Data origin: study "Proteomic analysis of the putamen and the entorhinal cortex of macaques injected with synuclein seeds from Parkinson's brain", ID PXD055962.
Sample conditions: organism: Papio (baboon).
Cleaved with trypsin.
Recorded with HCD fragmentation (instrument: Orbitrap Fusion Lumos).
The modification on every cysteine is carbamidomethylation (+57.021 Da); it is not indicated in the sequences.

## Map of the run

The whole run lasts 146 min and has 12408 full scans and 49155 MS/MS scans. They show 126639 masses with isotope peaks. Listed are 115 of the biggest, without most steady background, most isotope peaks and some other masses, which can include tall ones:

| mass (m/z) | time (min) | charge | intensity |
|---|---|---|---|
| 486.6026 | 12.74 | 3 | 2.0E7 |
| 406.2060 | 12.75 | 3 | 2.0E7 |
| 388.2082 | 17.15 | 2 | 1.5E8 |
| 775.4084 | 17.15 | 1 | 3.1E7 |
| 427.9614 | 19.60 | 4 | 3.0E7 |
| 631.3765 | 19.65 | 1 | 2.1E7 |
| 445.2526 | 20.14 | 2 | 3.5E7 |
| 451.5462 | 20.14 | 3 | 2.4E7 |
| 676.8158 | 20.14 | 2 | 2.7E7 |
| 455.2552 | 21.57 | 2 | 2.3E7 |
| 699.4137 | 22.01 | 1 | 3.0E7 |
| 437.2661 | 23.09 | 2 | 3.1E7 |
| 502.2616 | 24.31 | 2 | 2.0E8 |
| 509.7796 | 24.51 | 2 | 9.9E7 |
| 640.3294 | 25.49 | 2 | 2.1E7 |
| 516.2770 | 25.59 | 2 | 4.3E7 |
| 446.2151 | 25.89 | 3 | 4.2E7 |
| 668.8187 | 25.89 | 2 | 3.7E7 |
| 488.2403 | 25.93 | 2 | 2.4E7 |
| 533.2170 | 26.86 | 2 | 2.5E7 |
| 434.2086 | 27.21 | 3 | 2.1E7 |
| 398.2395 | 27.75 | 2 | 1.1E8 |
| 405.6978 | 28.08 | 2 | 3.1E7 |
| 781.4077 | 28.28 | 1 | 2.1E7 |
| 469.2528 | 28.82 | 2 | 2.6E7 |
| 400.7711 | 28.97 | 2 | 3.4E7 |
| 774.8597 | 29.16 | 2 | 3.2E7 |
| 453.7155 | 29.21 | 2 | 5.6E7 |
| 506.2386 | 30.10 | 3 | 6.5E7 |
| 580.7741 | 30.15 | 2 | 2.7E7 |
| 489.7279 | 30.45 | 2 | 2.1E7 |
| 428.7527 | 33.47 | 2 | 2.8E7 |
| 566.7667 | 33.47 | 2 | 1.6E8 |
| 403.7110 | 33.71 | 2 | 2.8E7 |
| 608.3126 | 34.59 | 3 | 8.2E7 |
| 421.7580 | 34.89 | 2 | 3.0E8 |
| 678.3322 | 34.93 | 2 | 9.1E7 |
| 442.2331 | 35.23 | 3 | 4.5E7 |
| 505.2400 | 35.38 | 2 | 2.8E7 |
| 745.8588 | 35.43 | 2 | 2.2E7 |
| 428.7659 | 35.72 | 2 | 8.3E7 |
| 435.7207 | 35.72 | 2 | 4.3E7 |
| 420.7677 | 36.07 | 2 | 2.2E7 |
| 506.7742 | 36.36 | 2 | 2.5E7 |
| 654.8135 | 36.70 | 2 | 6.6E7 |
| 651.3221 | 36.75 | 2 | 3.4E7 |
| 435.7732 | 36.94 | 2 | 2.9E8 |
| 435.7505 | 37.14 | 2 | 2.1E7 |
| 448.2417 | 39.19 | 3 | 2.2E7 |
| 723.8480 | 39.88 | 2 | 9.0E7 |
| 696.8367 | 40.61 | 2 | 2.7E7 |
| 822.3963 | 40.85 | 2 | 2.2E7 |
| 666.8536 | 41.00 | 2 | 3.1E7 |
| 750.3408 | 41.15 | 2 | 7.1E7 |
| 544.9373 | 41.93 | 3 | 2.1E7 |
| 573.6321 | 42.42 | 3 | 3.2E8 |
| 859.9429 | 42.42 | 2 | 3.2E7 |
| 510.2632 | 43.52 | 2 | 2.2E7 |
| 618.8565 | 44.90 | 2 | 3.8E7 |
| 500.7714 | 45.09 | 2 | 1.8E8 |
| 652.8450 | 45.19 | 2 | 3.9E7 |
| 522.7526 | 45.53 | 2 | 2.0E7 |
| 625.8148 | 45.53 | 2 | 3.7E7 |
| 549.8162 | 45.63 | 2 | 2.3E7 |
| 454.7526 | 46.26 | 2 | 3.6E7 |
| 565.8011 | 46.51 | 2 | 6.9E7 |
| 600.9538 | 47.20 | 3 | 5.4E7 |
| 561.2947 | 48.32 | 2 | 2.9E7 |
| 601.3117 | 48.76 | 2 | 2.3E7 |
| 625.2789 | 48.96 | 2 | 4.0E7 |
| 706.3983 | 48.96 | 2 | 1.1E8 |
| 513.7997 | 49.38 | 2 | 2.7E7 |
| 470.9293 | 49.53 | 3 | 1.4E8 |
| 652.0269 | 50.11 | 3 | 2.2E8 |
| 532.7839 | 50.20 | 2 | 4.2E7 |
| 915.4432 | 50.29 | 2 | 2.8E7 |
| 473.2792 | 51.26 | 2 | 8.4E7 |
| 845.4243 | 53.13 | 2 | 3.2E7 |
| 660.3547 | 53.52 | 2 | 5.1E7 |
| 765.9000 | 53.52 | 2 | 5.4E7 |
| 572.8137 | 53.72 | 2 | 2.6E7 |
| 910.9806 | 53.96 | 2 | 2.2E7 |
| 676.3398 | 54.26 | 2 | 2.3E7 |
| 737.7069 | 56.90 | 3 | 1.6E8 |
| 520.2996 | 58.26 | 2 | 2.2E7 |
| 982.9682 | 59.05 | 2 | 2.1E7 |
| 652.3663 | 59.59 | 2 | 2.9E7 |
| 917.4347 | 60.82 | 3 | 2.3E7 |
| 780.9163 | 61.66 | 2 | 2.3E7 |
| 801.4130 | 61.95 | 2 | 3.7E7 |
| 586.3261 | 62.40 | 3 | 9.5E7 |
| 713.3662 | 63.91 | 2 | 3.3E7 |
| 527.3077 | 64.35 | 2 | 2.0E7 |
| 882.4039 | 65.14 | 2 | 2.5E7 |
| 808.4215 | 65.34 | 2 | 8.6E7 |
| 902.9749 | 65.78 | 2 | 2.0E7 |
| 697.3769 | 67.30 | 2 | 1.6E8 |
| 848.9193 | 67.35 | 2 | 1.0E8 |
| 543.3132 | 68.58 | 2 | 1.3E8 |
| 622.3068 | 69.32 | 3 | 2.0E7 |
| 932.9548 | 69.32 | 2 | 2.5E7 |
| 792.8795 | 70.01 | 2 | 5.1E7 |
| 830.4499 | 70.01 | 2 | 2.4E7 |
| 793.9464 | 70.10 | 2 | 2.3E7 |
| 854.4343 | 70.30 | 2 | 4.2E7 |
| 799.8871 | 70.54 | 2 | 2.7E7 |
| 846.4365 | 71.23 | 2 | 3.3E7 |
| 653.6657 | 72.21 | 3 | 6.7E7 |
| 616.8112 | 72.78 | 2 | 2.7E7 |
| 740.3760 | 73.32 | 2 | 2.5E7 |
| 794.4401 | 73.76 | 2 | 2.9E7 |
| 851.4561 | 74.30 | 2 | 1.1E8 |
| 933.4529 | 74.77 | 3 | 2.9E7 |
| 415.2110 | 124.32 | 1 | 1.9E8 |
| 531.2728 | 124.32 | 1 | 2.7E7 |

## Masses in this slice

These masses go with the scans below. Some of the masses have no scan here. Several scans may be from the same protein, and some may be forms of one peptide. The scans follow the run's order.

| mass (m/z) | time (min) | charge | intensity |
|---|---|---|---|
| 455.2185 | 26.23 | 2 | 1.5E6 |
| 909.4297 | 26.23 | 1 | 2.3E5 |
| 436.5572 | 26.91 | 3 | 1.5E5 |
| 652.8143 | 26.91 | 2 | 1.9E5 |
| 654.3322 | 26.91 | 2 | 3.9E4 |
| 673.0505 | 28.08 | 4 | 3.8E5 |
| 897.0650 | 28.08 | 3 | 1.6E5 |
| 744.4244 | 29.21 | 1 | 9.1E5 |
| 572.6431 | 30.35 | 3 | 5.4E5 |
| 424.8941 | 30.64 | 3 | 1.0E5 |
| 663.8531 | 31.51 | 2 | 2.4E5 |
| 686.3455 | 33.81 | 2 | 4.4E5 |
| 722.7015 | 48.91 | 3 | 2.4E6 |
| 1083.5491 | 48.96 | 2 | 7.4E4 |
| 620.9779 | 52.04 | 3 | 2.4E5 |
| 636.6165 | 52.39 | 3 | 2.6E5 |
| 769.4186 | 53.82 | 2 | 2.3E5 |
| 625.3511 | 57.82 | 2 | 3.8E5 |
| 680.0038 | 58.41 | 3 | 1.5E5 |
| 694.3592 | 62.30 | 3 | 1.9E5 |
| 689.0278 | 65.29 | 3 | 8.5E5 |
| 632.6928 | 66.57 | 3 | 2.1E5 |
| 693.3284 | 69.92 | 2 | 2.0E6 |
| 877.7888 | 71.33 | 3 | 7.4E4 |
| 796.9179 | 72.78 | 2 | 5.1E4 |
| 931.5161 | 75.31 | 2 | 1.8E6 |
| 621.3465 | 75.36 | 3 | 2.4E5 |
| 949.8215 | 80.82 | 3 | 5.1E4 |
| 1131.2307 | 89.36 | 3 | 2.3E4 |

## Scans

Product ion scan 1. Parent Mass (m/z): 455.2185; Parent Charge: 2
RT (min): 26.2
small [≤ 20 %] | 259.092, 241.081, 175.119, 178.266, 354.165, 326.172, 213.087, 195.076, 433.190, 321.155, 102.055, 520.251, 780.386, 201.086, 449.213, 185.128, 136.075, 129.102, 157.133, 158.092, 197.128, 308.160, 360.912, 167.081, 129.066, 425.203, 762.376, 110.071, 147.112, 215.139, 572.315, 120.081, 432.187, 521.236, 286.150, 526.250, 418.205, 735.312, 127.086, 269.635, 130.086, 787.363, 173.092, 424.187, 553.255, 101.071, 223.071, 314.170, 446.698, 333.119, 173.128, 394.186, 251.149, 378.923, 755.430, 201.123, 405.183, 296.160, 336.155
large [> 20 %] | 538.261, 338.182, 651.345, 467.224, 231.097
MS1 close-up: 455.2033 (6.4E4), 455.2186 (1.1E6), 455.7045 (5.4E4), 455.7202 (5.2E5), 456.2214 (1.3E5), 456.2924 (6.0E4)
ID: EEIAEYR (secure, 99%)
Protein: Neurofilament medium polypeptide (NEFM, A0A2I3LY52, Papio anubis)
Assignments:
ion	m/z
a1	102.055
imm(Y)	136.075
IA-28 internal	157.133
y1-17	158.092
AE-28 internal	173.092
y1	175.119
IA internal	185.128
AE internal	201.086
a2	231.097
b2-18	241.081
b2	259.092
y4^2+	269.635
EIA-18 internal	296.160
EIA internal	314.170
y2-17	321.155
y2	338.182
b3-18	354.165
b4-18	425.203
y3-18	449.213
y3	467.224
y4-18	520.251
y4-17	521.236
y4	538.261
y5	651.345
b6	735.312
y6-18	762.376
y6	780.386

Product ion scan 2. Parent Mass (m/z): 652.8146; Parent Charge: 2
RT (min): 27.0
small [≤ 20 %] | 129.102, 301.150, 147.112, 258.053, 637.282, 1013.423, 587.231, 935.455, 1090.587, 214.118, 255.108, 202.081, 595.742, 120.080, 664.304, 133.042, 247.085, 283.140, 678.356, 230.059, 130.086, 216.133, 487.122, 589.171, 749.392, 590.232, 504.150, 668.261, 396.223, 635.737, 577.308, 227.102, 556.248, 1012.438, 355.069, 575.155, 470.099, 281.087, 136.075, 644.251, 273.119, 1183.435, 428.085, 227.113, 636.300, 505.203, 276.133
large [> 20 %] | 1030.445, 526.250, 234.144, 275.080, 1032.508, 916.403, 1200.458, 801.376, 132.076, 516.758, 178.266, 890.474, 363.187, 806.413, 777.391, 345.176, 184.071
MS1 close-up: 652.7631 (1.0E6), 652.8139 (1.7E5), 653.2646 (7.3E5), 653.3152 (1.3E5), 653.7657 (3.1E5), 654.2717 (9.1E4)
ID: GGSAPEGATYAAPR (secure, 99%)
Protein: Catenin delta 2 (CTNND2, A0A096NEE3, Papio anubis)
Assignments:
ion	m/z
imm(Y)	136.075
b3-18	184.071
b3	202.081
b4-18	255.108
b4	273.119
y10^2+	516.758
y5	577.308
y6	678.356
y7	749.392
y8	806.413
y9	935.455
y10	1032.508
Likely co-fragmented peptide: NCNDFQYESK, charge 2, m/z 652.76; its peaks: y1 147.112, y2 234.144, b2 275.080, y3 363.187, b4 504.150, y4 526.250, y6 801.376, y7 916.403, y8 1030.445

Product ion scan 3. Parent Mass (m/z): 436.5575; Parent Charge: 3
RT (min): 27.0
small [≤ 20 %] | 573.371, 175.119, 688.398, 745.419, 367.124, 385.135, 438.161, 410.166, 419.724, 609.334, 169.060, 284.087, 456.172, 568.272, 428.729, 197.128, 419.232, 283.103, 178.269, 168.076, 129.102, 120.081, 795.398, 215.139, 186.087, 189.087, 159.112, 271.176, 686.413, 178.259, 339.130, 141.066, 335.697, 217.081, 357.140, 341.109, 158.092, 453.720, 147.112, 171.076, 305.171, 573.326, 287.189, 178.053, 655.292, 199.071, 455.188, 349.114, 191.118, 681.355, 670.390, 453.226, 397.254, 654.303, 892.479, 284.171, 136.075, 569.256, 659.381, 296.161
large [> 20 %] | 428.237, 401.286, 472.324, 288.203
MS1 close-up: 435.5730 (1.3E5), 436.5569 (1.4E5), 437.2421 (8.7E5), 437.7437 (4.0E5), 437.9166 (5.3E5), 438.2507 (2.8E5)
ID: ELAAQGEPDLHK (probable, 90%)
Protein: Phosphodiesterase (PDE1A, A0A2I3N850, Papio anubis)
Assignments:
ion	m/z
y1-18	129.102
y1	147.112
a2	215.139
y2	284.171
b3-18	296.161
y5^2+	305.171
y3	397.254
y8-18^2+	453.226
y8-17^2+	453.720
y5	609.334
y7	795.398

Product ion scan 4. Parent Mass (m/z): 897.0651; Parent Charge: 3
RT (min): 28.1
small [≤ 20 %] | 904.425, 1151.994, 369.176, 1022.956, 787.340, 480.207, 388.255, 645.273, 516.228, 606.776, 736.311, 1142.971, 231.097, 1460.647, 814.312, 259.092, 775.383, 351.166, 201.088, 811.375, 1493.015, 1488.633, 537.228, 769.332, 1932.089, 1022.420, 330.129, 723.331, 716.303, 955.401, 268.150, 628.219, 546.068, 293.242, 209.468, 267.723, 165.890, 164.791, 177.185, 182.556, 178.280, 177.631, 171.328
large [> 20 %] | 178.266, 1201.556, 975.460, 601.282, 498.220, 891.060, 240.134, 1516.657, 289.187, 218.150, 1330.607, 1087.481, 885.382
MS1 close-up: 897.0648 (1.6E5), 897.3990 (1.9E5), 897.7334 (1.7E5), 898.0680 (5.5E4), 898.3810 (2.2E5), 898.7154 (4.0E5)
ID: EEKEEAAEEKGEEPEAEEEEVAAK (secure, 99%)
Protein: Neurofilament medium polypeptide (NEFM, A0A2I3LY52, Papio anubis)
Assignments:
ion	m/z
EA internal	201.088
y2	218.150
a2	231.097
b2	259.092
y3	289.187
EEA internal	330.129
b3-18	369.176
y4	388.255
b4-18	498.220
b4	516.228
y11^2+	601.282
b11-18^2+	606.776
b5	645.273
b6	716.303
b13-17^2+	736.311
b7-18	769.332
y7	775.383
b7	787.340
precursor-18^3+	891.060
y8	904.425
y9	975.460
b18^2+	1022.420
y19^2+	1022.956
y20^2+	1087.481
y21^2+	1151.994
y11	1201.556
y12	1330.607
b13	1488.633
y14	1516.657

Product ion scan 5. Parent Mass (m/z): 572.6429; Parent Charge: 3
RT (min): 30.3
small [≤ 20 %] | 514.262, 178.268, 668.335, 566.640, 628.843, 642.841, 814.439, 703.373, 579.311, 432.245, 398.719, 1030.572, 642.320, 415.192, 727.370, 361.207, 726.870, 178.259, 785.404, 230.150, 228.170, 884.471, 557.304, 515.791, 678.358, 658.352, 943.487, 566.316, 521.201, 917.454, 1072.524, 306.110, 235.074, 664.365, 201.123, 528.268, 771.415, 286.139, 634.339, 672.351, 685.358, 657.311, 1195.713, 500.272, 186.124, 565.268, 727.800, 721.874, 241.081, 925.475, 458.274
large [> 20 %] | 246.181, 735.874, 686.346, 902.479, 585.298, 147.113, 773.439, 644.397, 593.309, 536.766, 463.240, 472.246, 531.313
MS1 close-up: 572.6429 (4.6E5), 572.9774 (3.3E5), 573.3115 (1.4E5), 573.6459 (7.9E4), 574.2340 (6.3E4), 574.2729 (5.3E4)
ID: REEVATKEELVADVK (secure, 99%)
Protein: Neurofilament medium polypeptide (NEFM, A0A2I3LY52, Papio anubis)
Assignments:
ion	m/z
y1	147.113
y2-18	228.170
TK internal	230.150
y2	246.181
VAD internal	286.139
y3	361.207
b7-18^2+	398.719
b3	415.192
y4	432.245
b8-18^2+	463.240
b8^2+	472.246
KEEL internal	500.272
b4	514.262
y9^2+	515.791
y5	531.313
b9^2+	536.766
y10-18^2+	557.304
y10^2+	566.316
precursor-18^3+	566.640
b5	585.298
b10^2+	593.309
b11^2+	642.841
y6	644.397
a6	658.352
b6-18	668.335
b12^2+	678.358
b6	686.346
b13-18^2+	726.870
b13-18^2+ 13C	727.370
b13^2+	735.874
y7	773.439
b14^2+	785.404
b7	814.439
y8-18	884.471
y8	902.479
b8-18	925.475
b8	943.487
y9	1030.572
b9	1072.524

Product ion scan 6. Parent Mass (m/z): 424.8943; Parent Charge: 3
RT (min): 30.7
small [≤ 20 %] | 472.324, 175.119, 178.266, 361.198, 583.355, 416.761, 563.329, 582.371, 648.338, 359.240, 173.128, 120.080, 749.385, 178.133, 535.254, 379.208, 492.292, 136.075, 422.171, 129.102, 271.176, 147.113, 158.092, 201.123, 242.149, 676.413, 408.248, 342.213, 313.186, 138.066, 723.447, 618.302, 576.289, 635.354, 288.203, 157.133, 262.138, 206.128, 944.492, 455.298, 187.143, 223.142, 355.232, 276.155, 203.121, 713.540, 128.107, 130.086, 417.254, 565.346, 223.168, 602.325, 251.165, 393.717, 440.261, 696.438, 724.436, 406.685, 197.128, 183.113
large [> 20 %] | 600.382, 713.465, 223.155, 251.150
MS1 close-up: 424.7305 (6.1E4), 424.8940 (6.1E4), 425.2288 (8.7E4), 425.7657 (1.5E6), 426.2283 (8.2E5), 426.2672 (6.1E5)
ID: AGSITGPLYTHR (outside chance, 30%)
Protein: Neurofilament medium polypeptide (NEFM, A0A2I3LY52, Papio anubis), if the peptide is right
Assignments:
ion	m/z
imm(Y)	136.075
y1-17	158.092
y1	175.119
y6^2+	393.717
y4	576.289
y8	944.492

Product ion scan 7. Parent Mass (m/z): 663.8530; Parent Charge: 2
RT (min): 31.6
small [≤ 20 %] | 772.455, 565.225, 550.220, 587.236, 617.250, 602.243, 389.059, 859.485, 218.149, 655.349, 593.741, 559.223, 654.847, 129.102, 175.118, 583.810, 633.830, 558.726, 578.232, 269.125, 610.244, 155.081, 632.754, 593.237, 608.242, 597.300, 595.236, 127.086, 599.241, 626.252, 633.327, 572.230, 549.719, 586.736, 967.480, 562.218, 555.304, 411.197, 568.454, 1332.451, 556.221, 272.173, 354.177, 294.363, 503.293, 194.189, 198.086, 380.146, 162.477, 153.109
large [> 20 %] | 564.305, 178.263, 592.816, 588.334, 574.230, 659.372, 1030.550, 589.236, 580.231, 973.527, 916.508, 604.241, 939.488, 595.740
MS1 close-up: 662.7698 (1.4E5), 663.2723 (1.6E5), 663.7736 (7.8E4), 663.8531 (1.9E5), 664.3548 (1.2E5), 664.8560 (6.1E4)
ID: AAGPGGGSLAPSSVAK (secure, 99%)
Protein: APC membrane recruitment protein 2 (AMER2, A0A096N0C8, Papio anubis)
Assignments:
ion	m/z
GP-28 internal	127.086
y1-18	129.102
GP internal	155.081
y2	218.149
GPGG internal	269.125
b5	354.177
b6	411.197
y13-18^2+	555.304
y13^2+	564.305
y14-18^2+	583.810
y6	588.334
y14^2+	592.816
precursor-18^2+	654.847
precursor-18^2+ 13C	655.349
y7	659.372
y8	772.455
y9	859.485
y10	916.508
y11	973.527
y12	1030.550

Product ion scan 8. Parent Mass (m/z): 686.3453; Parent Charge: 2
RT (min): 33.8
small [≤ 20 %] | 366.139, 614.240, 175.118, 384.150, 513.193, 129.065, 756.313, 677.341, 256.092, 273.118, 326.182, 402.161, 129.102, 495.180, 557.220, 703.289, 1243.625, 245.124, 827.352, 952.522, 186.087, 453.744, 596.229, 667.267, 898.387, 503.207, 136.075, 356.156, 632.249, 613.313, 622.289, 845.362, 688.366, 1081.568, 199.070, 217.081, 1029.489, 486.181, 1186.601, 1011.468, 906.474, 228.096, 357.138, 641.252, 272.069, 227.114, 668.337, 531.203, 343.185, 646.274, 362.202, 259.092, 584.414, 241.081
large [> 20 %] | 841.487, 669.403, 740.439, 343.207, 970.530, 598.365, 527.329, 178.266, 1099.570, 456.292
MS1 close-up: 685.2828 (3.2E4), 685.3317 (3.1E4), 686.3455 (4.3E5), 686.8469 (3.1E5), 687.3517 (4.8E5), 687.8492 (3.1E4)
ID: GQSEELQPLSQR (favoured, 80%)
Protein: Epsin 2 (EPN2, A0A2I3LFW3, Papio anubis), if the peptide is right
Assignments:
ion	m/z
y1	175.118
b2	186.087
a3	245.124
b3-17	256.092
b3	273.118
b4-18	384.150
b4	402.161
a5	503.207
b5-18	513.193
b5	531.203
precursor-18^2+	677.341
y7	841.487
y8-18	952.522
y8	970.530
y9-18	1081.568
y9	1099.570
y10	1186.601

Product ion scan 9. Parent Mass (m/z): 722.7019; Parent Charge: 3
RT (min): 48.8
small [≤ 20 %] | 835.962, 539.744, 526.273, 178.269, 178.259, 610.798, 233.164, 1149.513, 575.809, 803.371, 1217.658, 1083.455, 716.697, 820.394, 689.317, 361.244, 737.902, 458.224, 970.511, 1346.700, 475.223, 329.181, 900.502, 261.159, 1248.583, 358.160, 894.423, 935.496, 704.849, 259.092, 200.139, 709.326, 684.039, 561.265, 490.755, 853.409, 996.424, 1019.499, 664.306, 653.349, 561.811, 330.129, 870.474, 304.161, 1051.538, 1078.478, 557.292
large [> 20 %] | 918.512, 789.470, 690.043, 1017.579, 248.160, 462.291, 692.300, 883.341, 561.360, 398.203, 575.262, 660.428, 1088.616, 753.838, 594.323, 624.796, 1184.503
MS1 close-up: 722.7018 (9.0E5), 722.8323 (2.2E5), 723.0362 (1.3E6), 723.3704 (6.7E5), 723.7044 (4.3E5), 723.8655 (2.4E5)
ID: KAES(+79.97)PVKEEAVEEVVTITK (secure, 99%)
Protein: Neurofilament medium polypeptide (NEFM, A0A2I3LY52, Papio anubis)
Assignments:
ion	m/z
b2	200.139
y2	248.160
EE internal	259.092
b3	329.181
EEA internal	330.129
VEE internal	358.160
y3	361.244
b4-98	398.203
KEEA internal	458.224
y4	462.291
b8^2+	475.223
b9-98^2+	490.755
b10-98^2+	526.273
b9^2+	539.744
y5	561.360
b10^2+	575.262
b11-98^2+	575.809
b6-98	594.323
b11^2+	624.796
y6	660.428
a6	664.306
b12^2+	689.317
precursor-98^3+	690.043
b6	692.300
b13-98^2+	704.849
precursor-18^3+	716.697
y13^2+	737.902
b13^2+	753.838
y7	789.470
b14^2+	803.371
b7	820.394
y15^2+	835.962
y16-98^2+	870.474
b16-18^2+	894.423
y8-18	900.502
y8	918.512
y18-98^2+	970.511
y9	1017.579
y18^2+	1019.499
b10-98	1051.538
b9	1078.478
y10	1088.616
b10	1149.513
y11	1217.658
b11	1248.583
y12	1346.700

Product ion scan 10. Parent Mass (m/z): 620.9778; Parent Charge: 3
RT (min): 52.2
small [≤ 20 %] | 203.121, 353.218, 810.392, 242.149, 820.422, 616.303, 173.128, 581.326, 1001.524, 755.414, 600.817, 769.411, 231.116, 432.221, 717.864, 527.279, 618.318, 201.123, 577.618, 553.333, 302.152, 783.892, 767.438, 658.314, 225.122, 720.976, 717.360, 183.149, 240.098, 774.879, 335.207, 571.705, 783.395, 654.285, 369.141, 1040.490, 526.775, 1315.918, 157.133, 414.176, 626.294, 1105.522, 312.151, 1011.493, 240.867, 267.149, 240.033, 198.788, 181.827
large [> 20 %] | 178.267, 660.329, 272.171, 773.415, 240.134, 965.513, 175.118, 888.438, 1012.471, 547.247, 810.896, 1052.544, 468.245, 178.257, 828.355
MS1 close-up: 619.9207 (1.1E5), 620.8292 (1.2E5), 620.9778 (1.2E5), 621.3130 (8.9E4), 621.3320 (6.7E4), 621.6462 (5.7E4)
ID: IQADAYFSPIHSQLDR (probable, 90%)
Protein: Adenylosuccinate lyase (TNRC6B, A0A096NK77, Papio anubis)
Assignments:
ion	m/z
y1	175.118
b2-17	225.122
b2	242.149
y9^2+	526.775
y5	618.318
y12^2+	717.360
y12^2+ 13C	717.864
y13^2+	774.879
y14^2+	810.392
y14^2+ 13C	810.896
y8	965.513
y9	1052.544

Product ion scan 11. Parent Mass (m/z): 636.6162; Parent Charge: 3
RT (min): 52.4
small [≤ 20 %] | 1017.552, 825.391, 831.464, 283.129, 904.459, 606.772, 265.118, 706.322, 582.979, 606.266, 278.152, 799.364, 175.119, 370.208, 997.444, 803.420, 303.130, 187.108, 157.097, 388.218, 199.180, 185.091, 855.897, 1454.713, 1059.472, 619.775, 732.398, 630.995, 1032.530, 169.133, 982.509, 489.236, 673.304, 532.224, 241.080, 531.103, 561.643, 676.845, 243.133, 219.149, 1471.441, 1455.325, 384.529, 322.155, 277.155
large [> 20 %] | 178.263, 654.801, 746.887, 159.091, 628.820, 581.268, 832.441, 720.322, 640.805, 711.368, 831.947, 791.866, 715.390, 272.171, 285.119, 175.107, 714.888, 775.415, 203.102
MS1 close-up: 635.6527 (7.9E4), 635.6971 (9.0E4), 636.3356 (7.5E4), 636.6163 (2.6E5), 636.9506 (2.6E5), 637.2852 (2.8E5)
ID: TTEEAIHANHGFMWYT (probable, 90%)
Protein: NADH dehydrogenase [ubiquinone] 1 alpha subcomplex subunit 13 (NDUFA13, A0A0A0MWK0, Papio anubis)
Assignments:
ion	m/z
imm(W)	159.091
a2	175.107
b2-18	185.091
b2	203.102
y2-18	265.118
y2	283.129
b5	532.224
b11^2+	581.268
b12^2+	654.801
b13^2+	720.322

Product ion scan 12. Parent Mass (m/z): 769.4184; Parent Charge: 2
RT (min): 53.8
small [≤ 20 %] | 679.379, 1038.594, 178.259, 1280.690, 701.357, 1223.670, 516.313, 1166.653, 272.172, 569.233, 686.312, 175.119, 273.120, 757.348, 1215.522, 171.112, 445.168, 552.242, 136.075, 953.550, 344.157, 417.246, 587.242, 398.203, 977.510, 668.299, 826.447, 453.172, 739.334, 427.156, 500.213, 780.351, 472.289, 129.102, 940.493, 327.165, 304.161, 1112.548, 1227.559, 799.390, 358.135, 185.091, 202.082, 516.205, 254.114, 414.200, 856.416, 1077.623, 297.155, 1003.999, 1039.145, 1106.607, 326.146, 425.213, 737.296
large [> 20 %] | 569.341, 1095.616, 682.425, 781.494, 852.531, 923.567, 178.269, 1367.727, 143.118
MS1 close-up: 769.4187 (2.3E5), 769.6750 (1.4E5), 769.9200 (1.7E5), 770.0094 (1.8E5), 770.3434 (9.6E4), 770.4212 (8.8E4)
ID: AVSGGAGDAAVLPSLPR (secure, 99%)
Protein: Regulator of microtubule dynamics protein 3 (A0A096NTI1, Papio anubis)
Assignments:
ion	m/z
a2	143.118
b2	171.112
y1	175.119
PS internal	185.091
SGG internal	202.082
y2	272.172
SGGA internal	273.120
b4-18	297.155
b6-18	425.213
y4	472.289
y5	569.341
b9-18	668.299
y6	682.425
b9	686.312
b10-18	739.334
b10	757.348
y7	781.494
y8	852.531
b11	856.416
y9	923.567
y10	1038.594
y11	1095.616
y12	1166.653
y13	1223.670
y14	1280.690
y15	1367.727
Likely co-fragmented peptide: ADEHVIDQGDDGDNFYVIER, charge 3, m/z 769.68; its peaks: y2 304.161, y3 417.246, b4 453.172, y4 516.313, b5 552.242, y5 679.379, b7 780.351, y6 826.447, y7 940.493, y10 1227.559

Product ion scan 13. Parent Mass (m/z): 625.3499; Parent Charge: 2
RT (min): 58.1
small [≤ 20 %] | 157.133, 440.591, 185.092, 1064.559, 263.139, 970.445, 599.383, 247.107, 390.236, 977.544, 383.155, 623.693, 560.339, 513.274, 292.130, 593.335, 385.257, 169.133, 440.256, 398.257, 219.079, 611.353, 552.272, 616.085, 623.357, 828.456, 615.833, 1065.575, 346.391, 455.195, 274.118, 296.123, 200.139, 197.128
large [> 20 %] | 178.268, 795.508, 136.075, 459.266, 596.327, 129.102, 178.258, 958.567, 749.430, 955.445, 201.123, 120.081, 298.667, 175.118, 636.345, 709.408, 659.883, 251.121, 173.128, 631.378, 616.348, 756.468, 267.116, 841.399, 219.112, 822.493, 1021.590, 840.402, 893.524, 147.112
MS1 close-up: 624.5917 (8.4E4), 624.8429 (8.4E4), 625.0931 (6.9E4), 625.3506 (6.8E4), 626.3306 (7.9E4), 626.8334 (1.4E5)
ID: QYYPVTIPLR (secure, 99%)
Protein: Raftlin, lipid raft linker 1 (RFTN1, A0A096NFD9, Papio anubis)
Assignments:
ion	m/z
imm(Y)	136.075
y1	175.118
b2-18	274.118
b2	292.130
y3	385.257
y7^2+	398.257
b3	455.195
y5	599.383
precursor-18^2+	616.348
y7	795.508
y8	958.567

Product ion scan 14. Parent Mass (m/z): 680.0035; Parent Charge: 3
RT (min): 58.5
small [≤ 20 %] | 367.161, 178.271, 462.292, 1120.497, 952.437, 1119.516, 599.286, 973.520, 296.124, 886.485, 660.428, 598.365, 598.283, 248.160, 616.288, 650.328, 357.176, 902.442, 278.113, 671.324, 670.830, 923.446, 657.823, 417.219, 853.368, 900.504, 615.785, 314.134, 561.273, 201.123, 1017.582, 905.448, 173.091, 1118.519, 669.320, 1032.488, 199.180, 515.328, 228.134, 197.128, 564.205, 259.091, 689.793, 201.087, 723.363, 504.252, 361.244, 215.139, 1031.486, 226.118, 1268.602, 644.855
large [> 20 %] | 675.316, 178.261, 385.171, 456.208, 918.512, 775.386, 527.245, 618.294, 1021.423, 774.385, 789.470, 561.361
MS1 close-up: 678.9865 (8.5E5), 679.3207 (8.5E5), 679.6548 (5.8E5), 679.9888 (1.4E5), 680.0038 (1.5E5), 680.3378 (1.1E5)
Against scan 9, this peptide measures about 128.10 Da lighter. Shared peaks include scan 9's y2, y3, y4, y5, y6, y7, y8 and y9. Moved by the same mass, divided by the ion's charge: that scan's b3 to 201.087 (b2 here), b6 to 564.205 (b5 here), b10 to 1021.423 (b9 here), b11 to 1120.497 (b10 here), b13^2+ to 689.793 (b12^2+ here).
ID: AES(+79.97)PVKEEAVEEVVTITK (probable, 95%)
Protein: Neurofilament medium polypeptide (NEFM, A0A2I3LY52, Papio anubis)
Assignments:
ion	m/z
a2	173.091
b2	201.087
y2	248.160
y3	361.244
b4-98	367.161
y4	462.292
y5	561.361
b5	564.205
y6	660.428
b12^2+	689.793
b7-98	723.363
y7	789.470
y8-18	900.504
y8	918.512
b9-98	923.446
y9	1017.582
b9	1021.423
b10	1120.497

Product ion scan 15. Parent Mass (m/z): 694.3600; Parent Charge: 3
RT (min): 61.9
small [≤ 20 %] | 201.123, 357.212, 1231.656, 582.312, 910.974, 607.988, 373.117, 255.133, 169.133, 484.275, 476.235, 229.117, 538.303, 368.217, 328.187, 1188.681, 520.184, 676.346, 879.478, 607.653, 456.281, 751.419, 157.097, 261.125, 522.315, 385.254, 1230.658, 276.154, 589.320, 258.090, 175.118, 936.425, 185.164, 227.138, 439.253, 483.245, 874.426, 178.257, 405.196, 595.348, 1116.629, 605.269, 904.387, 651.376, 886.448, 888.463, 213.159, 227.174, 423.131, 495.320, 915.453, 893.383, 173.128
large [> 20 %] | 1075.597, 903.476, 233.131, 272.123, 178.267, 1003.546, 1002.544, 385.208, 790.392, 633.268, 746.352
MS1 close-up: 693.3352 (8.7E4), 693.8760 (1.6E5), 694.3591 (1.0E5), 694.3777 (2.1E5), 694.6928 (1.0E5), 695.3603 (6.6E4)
ID: M(+15.99)IPCDFLIPVQTQHPIR (secure, 99%)
Protein: Glucose-6-phosphate isomerase (GPI, A0A2I3NEH6, Papio anubis)
Assignments:
ion	m/z
y1	175.118
a2	233.131
b2	261.125
PCD internal	373.117
y3	385.254
CDF internal	423.131
PCDF internal	520.184
y4	522.315
y9^2+	538.303
y15^3+	607.653
y15^3+ 13C	607.988
PCDFL internal	633.268
PCDFLI internal	746.352
y6	751.419
y7	879.478
b7	893.383
y15^2+	910.974
y9	1075.597
y10	1188.681

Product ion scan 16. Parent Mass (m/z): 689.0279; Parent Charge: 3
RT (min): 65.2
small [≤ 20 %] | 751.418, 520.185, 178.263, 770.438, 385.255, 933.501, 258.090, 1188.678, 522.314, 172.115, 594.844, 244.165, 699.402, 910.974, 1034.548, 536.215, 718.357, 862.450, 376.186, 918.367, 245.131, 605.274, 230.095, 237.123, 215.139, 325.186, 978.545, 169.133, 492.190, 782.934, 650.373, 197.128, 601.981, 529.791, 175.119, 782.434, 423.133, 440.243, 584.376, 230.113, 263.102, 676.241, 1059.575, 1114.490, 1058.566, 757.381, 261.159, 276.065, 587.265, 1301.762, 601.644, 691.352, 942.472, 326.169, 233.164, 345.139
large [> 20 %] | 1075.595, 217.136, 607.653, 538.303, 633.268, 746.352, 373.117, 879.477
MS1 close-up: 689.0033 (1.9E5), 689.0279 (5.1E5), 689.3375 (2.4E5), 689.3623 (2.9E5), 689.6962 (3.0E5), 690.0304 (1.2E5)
Relative to scan 15, this peptide measures about 16.00 Da lighter. Shared peaks include that scan's y4, y6, y7, y9, y9^2+, y10, y15^2+ and y15^3+. Shifted by that mass: that scan's b2 to 245.131.
ID: MIPCDFLIPVQTQHPIR (secure, 99%)
Protein: Glucose-6-phosphate isomerase (GPI, A0A2I3NEH6, Papio anubis)
Assignments:
ion	m/z
PV-28 internal	169.133
y1	175.119
PV internal	197.128
a2	217.136
PC-28 internal	230.095
QT internal	230.113
FL-28 internal	233.164
b2	245.131
PC internal	258.090
FL internal	261.159
DF internal	263.102
CD internal	276.065
PVQ internal	325.186
PCD internal	373.117
DFL internal	376.186
y3	385.255
CDF internal	423.133
y7^2+	440.243
PCDF internal	520.185
y4	522.314
y9-17^2+	529.791
CDFL internal	536.215
y9^2+	538.303
y10^2+	594.844
y15^3+	607.653
PCDFL internal	633.268
y5	650.373
PVQTQH internal	691.352
PCDFLI internal	746.352
y6	751.418
y13^2+	782.434
y13^2+ 13C	782.934
y14^2+	862.450
y7	879.477
y15^2+	910.974
y8	978.545
y9-17	1058.566
y9-17 13C	1059.575
y9	1075.595
y10	1188.678
y11	1301.762

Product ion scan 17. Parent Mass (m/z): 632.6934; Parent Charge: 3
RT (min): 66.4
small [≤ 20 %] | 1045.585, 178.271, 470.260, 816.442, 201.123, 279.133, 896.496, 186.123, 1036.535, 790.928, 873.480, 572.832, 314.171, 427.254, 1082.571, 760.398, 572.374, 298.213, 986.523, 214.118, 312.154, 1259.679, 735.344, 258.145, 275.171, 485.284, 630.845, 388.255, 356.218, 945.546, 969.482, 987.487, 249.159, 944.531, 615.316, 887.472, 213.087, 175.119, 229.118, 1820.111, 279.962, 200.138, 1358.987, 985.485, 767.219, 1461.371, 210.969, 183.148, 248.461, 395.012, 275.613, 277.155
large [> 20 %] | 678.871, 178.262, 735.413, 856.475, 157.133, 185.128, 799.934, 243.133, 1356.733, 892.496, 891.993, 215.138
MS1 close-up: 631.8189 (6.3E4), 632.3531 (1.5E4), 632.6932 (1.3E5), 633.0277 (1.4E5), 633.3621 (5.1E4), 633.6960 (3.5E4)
ID: LALELPDVTKEDLALQK (secure, 99%)
Protein: Regulator of microtubule dynamics protein 3 (A0A096NTI1, Papio anubis)
Assignments:
ion	m/z
a2	157.133
b2	185.128
VT internal	201.123
PD internal	213.087
LE-28 internal	215.138
DL internal	229.118
LE internal	243.133
y2-17	258.145
y2	275.171
b3	298.213
PDV internal	312.154
ALE internal	314.171
LEL internal	356.218
y3	388.255
b4	427.254
y5	572.374
y10^2+	572.832
y12^2+	678.871
y13^2+	735.413
y14-18^2+	790.928
y14^2+	799.934
y7	816.442
y15^2+	856.475
y16^2+	891.993
y16^2+ 13C	892.496
y8	944.531
y9	1045.585
y11	1259.679
y12	1356.733

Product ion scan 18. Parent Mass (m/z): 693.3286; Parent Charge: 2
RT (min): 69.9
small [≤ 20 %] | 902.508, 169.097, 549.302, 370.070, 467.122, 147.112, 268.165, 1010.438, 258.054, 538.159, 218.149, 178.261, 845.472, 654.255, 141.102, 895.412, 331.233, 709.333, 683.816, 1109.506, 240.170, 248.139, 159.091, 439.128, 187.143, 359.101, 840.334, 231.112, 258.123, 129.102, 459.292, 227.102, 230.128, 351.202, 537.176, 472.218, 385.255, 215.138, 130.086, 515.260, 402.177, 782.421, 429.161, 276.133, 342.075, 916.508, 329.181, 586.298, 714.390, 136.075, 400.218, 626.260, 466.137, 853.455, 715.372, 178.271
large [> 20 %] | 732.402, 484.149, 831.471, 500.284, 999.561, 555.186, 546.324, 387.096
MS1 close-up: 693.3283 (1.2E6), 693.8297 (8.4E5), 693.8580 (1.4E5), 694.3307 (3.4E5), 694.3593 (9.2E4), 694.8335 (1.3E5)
ID: no confident match

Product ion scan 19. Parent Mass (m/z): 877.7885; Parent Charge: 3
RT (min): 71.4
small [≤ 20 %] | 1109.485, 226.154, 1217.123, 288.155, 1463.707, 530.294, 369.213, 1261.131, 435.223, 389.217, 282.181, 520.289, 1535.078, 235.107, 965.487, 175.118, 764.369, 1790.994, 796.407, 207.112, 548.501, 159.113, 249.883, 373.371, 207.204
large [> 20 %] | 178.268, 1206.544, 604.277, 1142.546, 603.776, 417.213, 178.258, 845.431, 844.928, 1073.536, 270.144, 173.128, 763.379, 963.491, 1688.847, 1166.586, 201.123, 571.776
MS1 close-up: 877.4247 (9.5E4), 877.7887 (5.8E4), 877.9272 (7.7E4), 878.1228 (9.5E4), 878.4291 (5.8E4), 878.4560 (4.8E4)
ID: LSVSVTQLDPKEEELSLQDITMR (probable, 90%)
Protein: Wiskott-Aldrich syndrome protein family member (WASF1, A0A096NQI7, Papio anubis)
Assignments:
ion	m/z
a2	173.128
y1	175.118
b2	201.123
b3-18	282.181
b4-18	369.213
y4	520.289
y6	763.379
y13^2+	796.407
y14^2+	844.928
y14^2+ 13C	845.431
y8	963.491
y18^2+	1073.536
y20^2+	1166.586
y12	1463.707
y14	1688.847
Likely co-fragmented peptide: SISFIPPDGEFELM(+15.99)R, charge 2, m/z 877.42; its peaks: b3 288.155, b4 435.223, y9 1109.485, y10 1206.544

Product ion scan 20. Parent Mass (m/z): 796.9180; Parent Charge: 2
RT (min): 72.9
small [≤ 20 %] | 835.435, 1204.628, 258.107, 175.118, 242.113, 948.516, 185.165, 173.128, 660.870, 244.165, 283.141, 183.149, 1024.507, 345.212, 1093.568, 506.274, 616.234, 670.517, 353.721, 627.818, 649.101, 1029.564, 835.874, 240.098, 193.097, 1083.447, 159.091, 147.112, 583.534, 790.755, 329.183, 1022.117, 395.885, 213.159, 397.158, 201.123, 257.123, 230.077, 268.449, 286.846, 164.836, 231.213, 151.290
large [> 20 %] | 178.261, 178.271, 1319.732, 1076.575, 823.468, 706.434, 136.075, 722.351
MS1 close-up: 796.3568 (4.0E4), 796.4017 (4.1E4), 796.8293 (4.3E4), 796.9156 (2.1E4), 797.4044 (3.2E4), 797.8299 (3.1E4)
ID: SSTLQQLISETMVR (secure, 99%)
Protein: Ryanodine receptor 2 (RYR2, A0A2I3MCG7, Papio anubis)
Assignments:
ion	m/z
y1	175.118
b3-18	258.107
y4	506.274
y6	722.351
y7	835.435
y8	948.516
y9	1076.575
y10	1204.628

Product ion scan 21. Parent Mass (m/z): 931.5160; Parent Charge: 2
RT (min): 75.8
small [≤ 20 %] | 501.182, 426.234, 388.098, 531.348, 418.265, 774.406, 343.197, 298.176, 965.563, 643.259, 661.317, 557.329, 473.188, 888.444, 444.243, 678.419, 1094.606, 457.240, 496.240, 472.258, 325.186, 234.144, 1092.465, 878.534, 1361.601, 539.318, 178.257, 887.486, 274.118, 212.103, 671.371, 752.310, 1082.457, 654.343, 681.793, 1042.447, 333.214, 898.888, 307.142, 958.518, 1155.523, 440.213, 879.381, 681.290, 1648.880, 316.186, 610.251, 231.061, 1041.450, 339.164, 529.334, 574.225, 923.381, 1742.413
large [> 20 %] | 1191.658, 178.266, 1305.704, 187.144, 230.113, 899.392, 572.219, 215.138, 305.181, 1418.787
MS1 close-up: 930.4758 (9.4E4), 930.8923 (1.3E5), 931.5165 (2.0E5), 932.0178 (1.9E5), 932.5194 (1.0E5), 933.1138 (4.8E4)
ID: TLTQLNPESSLFIIASK (secure, 99%)
Protein: Glucose-6-phosphate isomerase (GPI, A0A2I3NEH6, Papio anubis)
Assignments:
ion	m/z
a2	187.144
NP internal	212.103
b2	215.138
TQ internal	230.113
y2	234.144
b3-18	298.176
y3	305.181
b3	316.186
LNP internal	325.186
LTQ internal	343.197
y4	418.265
b4-18	426.234
b4	444.243
TQLN internal	457.240
a5	529.334
y5	531.348
b5-18	539.318
b5	557.329
b6-17	654.343
PESSLF internal	661.317
b6	671.371
y6	678.419
y8	878.534
y9	965.563
y10	1094.606
y11	1191.658
y12	1305.704
y13	1418.787

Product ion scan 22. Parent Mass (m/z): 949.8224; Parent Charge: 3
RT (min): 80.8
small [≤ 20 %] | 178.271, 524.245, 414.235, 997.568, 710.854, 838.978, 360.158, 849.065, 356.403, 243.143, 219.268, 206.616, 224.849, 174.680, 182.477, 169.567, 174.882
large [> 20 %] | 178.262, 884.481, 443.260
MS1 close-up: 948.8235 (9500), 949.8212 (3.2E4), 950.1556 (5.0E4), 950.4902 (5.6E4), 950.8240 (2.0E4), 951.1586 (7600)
ID: EHGSLPQQTTLLDLMDALPSSGLPAQK (uncertain, 60%)
Protein: Epsin 2 (EPN2, A0A2I3LFW3, Papio anubis), if the peptide is right
Assignments:
ion	m/z
DLM internal	360.158
y4	443.260
b5	524.245
b13^2+	710.854
y9	884.481
y10	997.568

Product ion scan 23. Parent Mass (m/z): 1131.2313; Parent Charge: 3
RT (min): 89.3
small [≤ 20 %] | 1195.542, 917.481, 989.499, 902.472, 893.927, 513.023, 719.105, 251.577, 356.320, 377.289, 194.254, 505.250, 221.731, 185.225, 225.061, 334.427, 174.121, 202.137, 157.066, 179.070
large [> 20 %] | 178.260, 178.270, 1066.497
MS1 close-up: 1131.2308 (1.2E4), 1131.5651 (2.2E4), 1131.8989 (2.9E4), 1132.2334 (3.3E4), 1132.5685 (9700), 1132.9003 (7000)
ID: QAAYQAGLVSPENSEQLIIALEPEAASIYCR (uncertain, 60%)
Protein: Heat shock 70 kDa protein 12A (HSPA12A, A0A2I3LY16, Papio anubis), if the peptide is right
Assignments:
ion	m/z
b9	902.472
b10	989.499
y9	1066.497
y10	1195.542

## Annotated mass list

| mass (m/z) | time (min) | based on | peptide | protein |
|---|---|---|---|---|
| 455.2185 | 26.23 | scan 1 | EEIAEYR | NEFM |
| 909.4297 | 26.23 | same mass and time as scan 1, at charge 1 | EEIAEYR | NEFM |
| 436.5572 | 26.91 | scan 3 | ELAAQGEPDLHK | PDE1A |
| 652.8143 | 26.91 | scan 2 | GGSAPEGATYAAPR | CTNND2 |
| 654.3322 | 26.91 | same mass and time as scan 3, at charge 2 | ELAAQGEPDLHK | PDE1A |
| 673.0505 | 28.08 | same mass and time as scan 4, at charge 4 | EEKEEAAEEKGEEPEAEEEEVAAK | NEFM |
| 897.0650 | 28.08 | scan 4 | EEKEEAAEEKGEEPEAEEEEVAAK | NEFM |
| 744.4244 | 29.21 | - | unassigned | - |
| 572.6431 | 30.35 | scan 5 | REEVATKEELVADVK | NEFM |
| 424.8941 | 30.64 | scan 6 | AGSITGPLYTHR (only a guess) | NEFM, if the peptide is right |
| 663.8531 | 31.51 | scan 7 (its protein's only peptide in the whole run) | AAGPGGGSLAPSSVAK | AMER2 (rests on one peptide) |
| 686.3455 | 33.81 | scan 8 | GQSEELQPLSQR (uncertain) | EPN2, if the peptide is right |
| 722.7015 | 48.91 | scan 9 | KAES(+79.97)PVKEEAVEEVVTITK | NEFM |
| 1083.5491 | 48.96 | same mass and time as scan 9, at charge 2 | KAES(+79.97)PVKEEAVEEVVTITK | NEFM |
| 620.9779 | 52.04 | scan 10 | IQADAYFSPIHSQLDR | TNRC6B |
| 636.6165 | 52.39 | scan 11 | TTEEAIHANHGFMWYT | NDUFA13 |
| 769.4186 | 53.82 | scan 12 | AVSGGAGDAAVLPSLPR | Regulator of microtubule dynamics protein 3 (A0A096NTI1) |
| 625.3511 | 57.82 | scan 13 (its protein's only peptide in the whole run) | QYYPVTIPLR | RFTN1 (rests on one peptide) |
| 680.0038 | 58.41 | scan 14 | AES(+79.97)PVKEEAVEEVVTITK | NEFM |
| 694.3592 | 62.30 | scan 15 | M(+15.99)IPCDFLIPVQTQHPIR | GPI |
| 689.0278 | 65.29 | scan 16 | MIPCDFLIPVQTQHPIR | GPI |
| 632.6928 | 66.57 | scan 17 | LALELPDVTKEDLALQK | Regulator of microtubule dynamics protein 3 (A0A096NTI1) |
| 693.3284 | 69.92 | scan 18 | unassigned | - |
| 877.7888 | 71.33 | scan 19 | LSVSVTQLDPKEEELSLQDITMR | WASF1 |
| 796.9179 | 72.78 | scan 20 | SSTLQQLISETMVR | RYR2 |
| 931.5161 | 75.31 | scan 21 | TLTQLNPESSLFIIASK | GPI |
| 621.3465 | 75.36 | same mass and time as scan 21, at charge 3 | TLTQLNPESSLFIIASK | GPI |
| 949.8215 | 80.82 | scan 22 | EHGSLPQQTTLLDLMDALPSSGLPAQK (uncertain) | EPN2, if the peptide is right |
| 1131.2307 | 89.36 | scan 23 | QAAYQAGLVSPENSEQLIIALEPEAASIYCR (uncertain) | HSPA12A, if the peptide is right |

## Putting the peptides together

- Scans 1, 4, 5, 9 and 14: 5 peptides of Neurofilament medium polypeptide (NEFM, A0A2I3LY52, Papio anubis). These scans cover residues 315-321, 487-510, 595-609 and 697-715 of its 880 residues. Scan 6 may belong here too.
- Scans 12 and 17: 2 peptides of Regulator of microtubule dynamics protein 3 (A0A096NTI1, Papio anubis). These scans cover residues 189-205 and 565-581 of its 592 residues.
- Scans 15, 16 and 21: 2 peptides of Glucose-6-phosphate isomerase (GPI, A0A2I3NEH6, Papio anubis). These scans cover residues 234-250 and 440-456 of its 597 residues.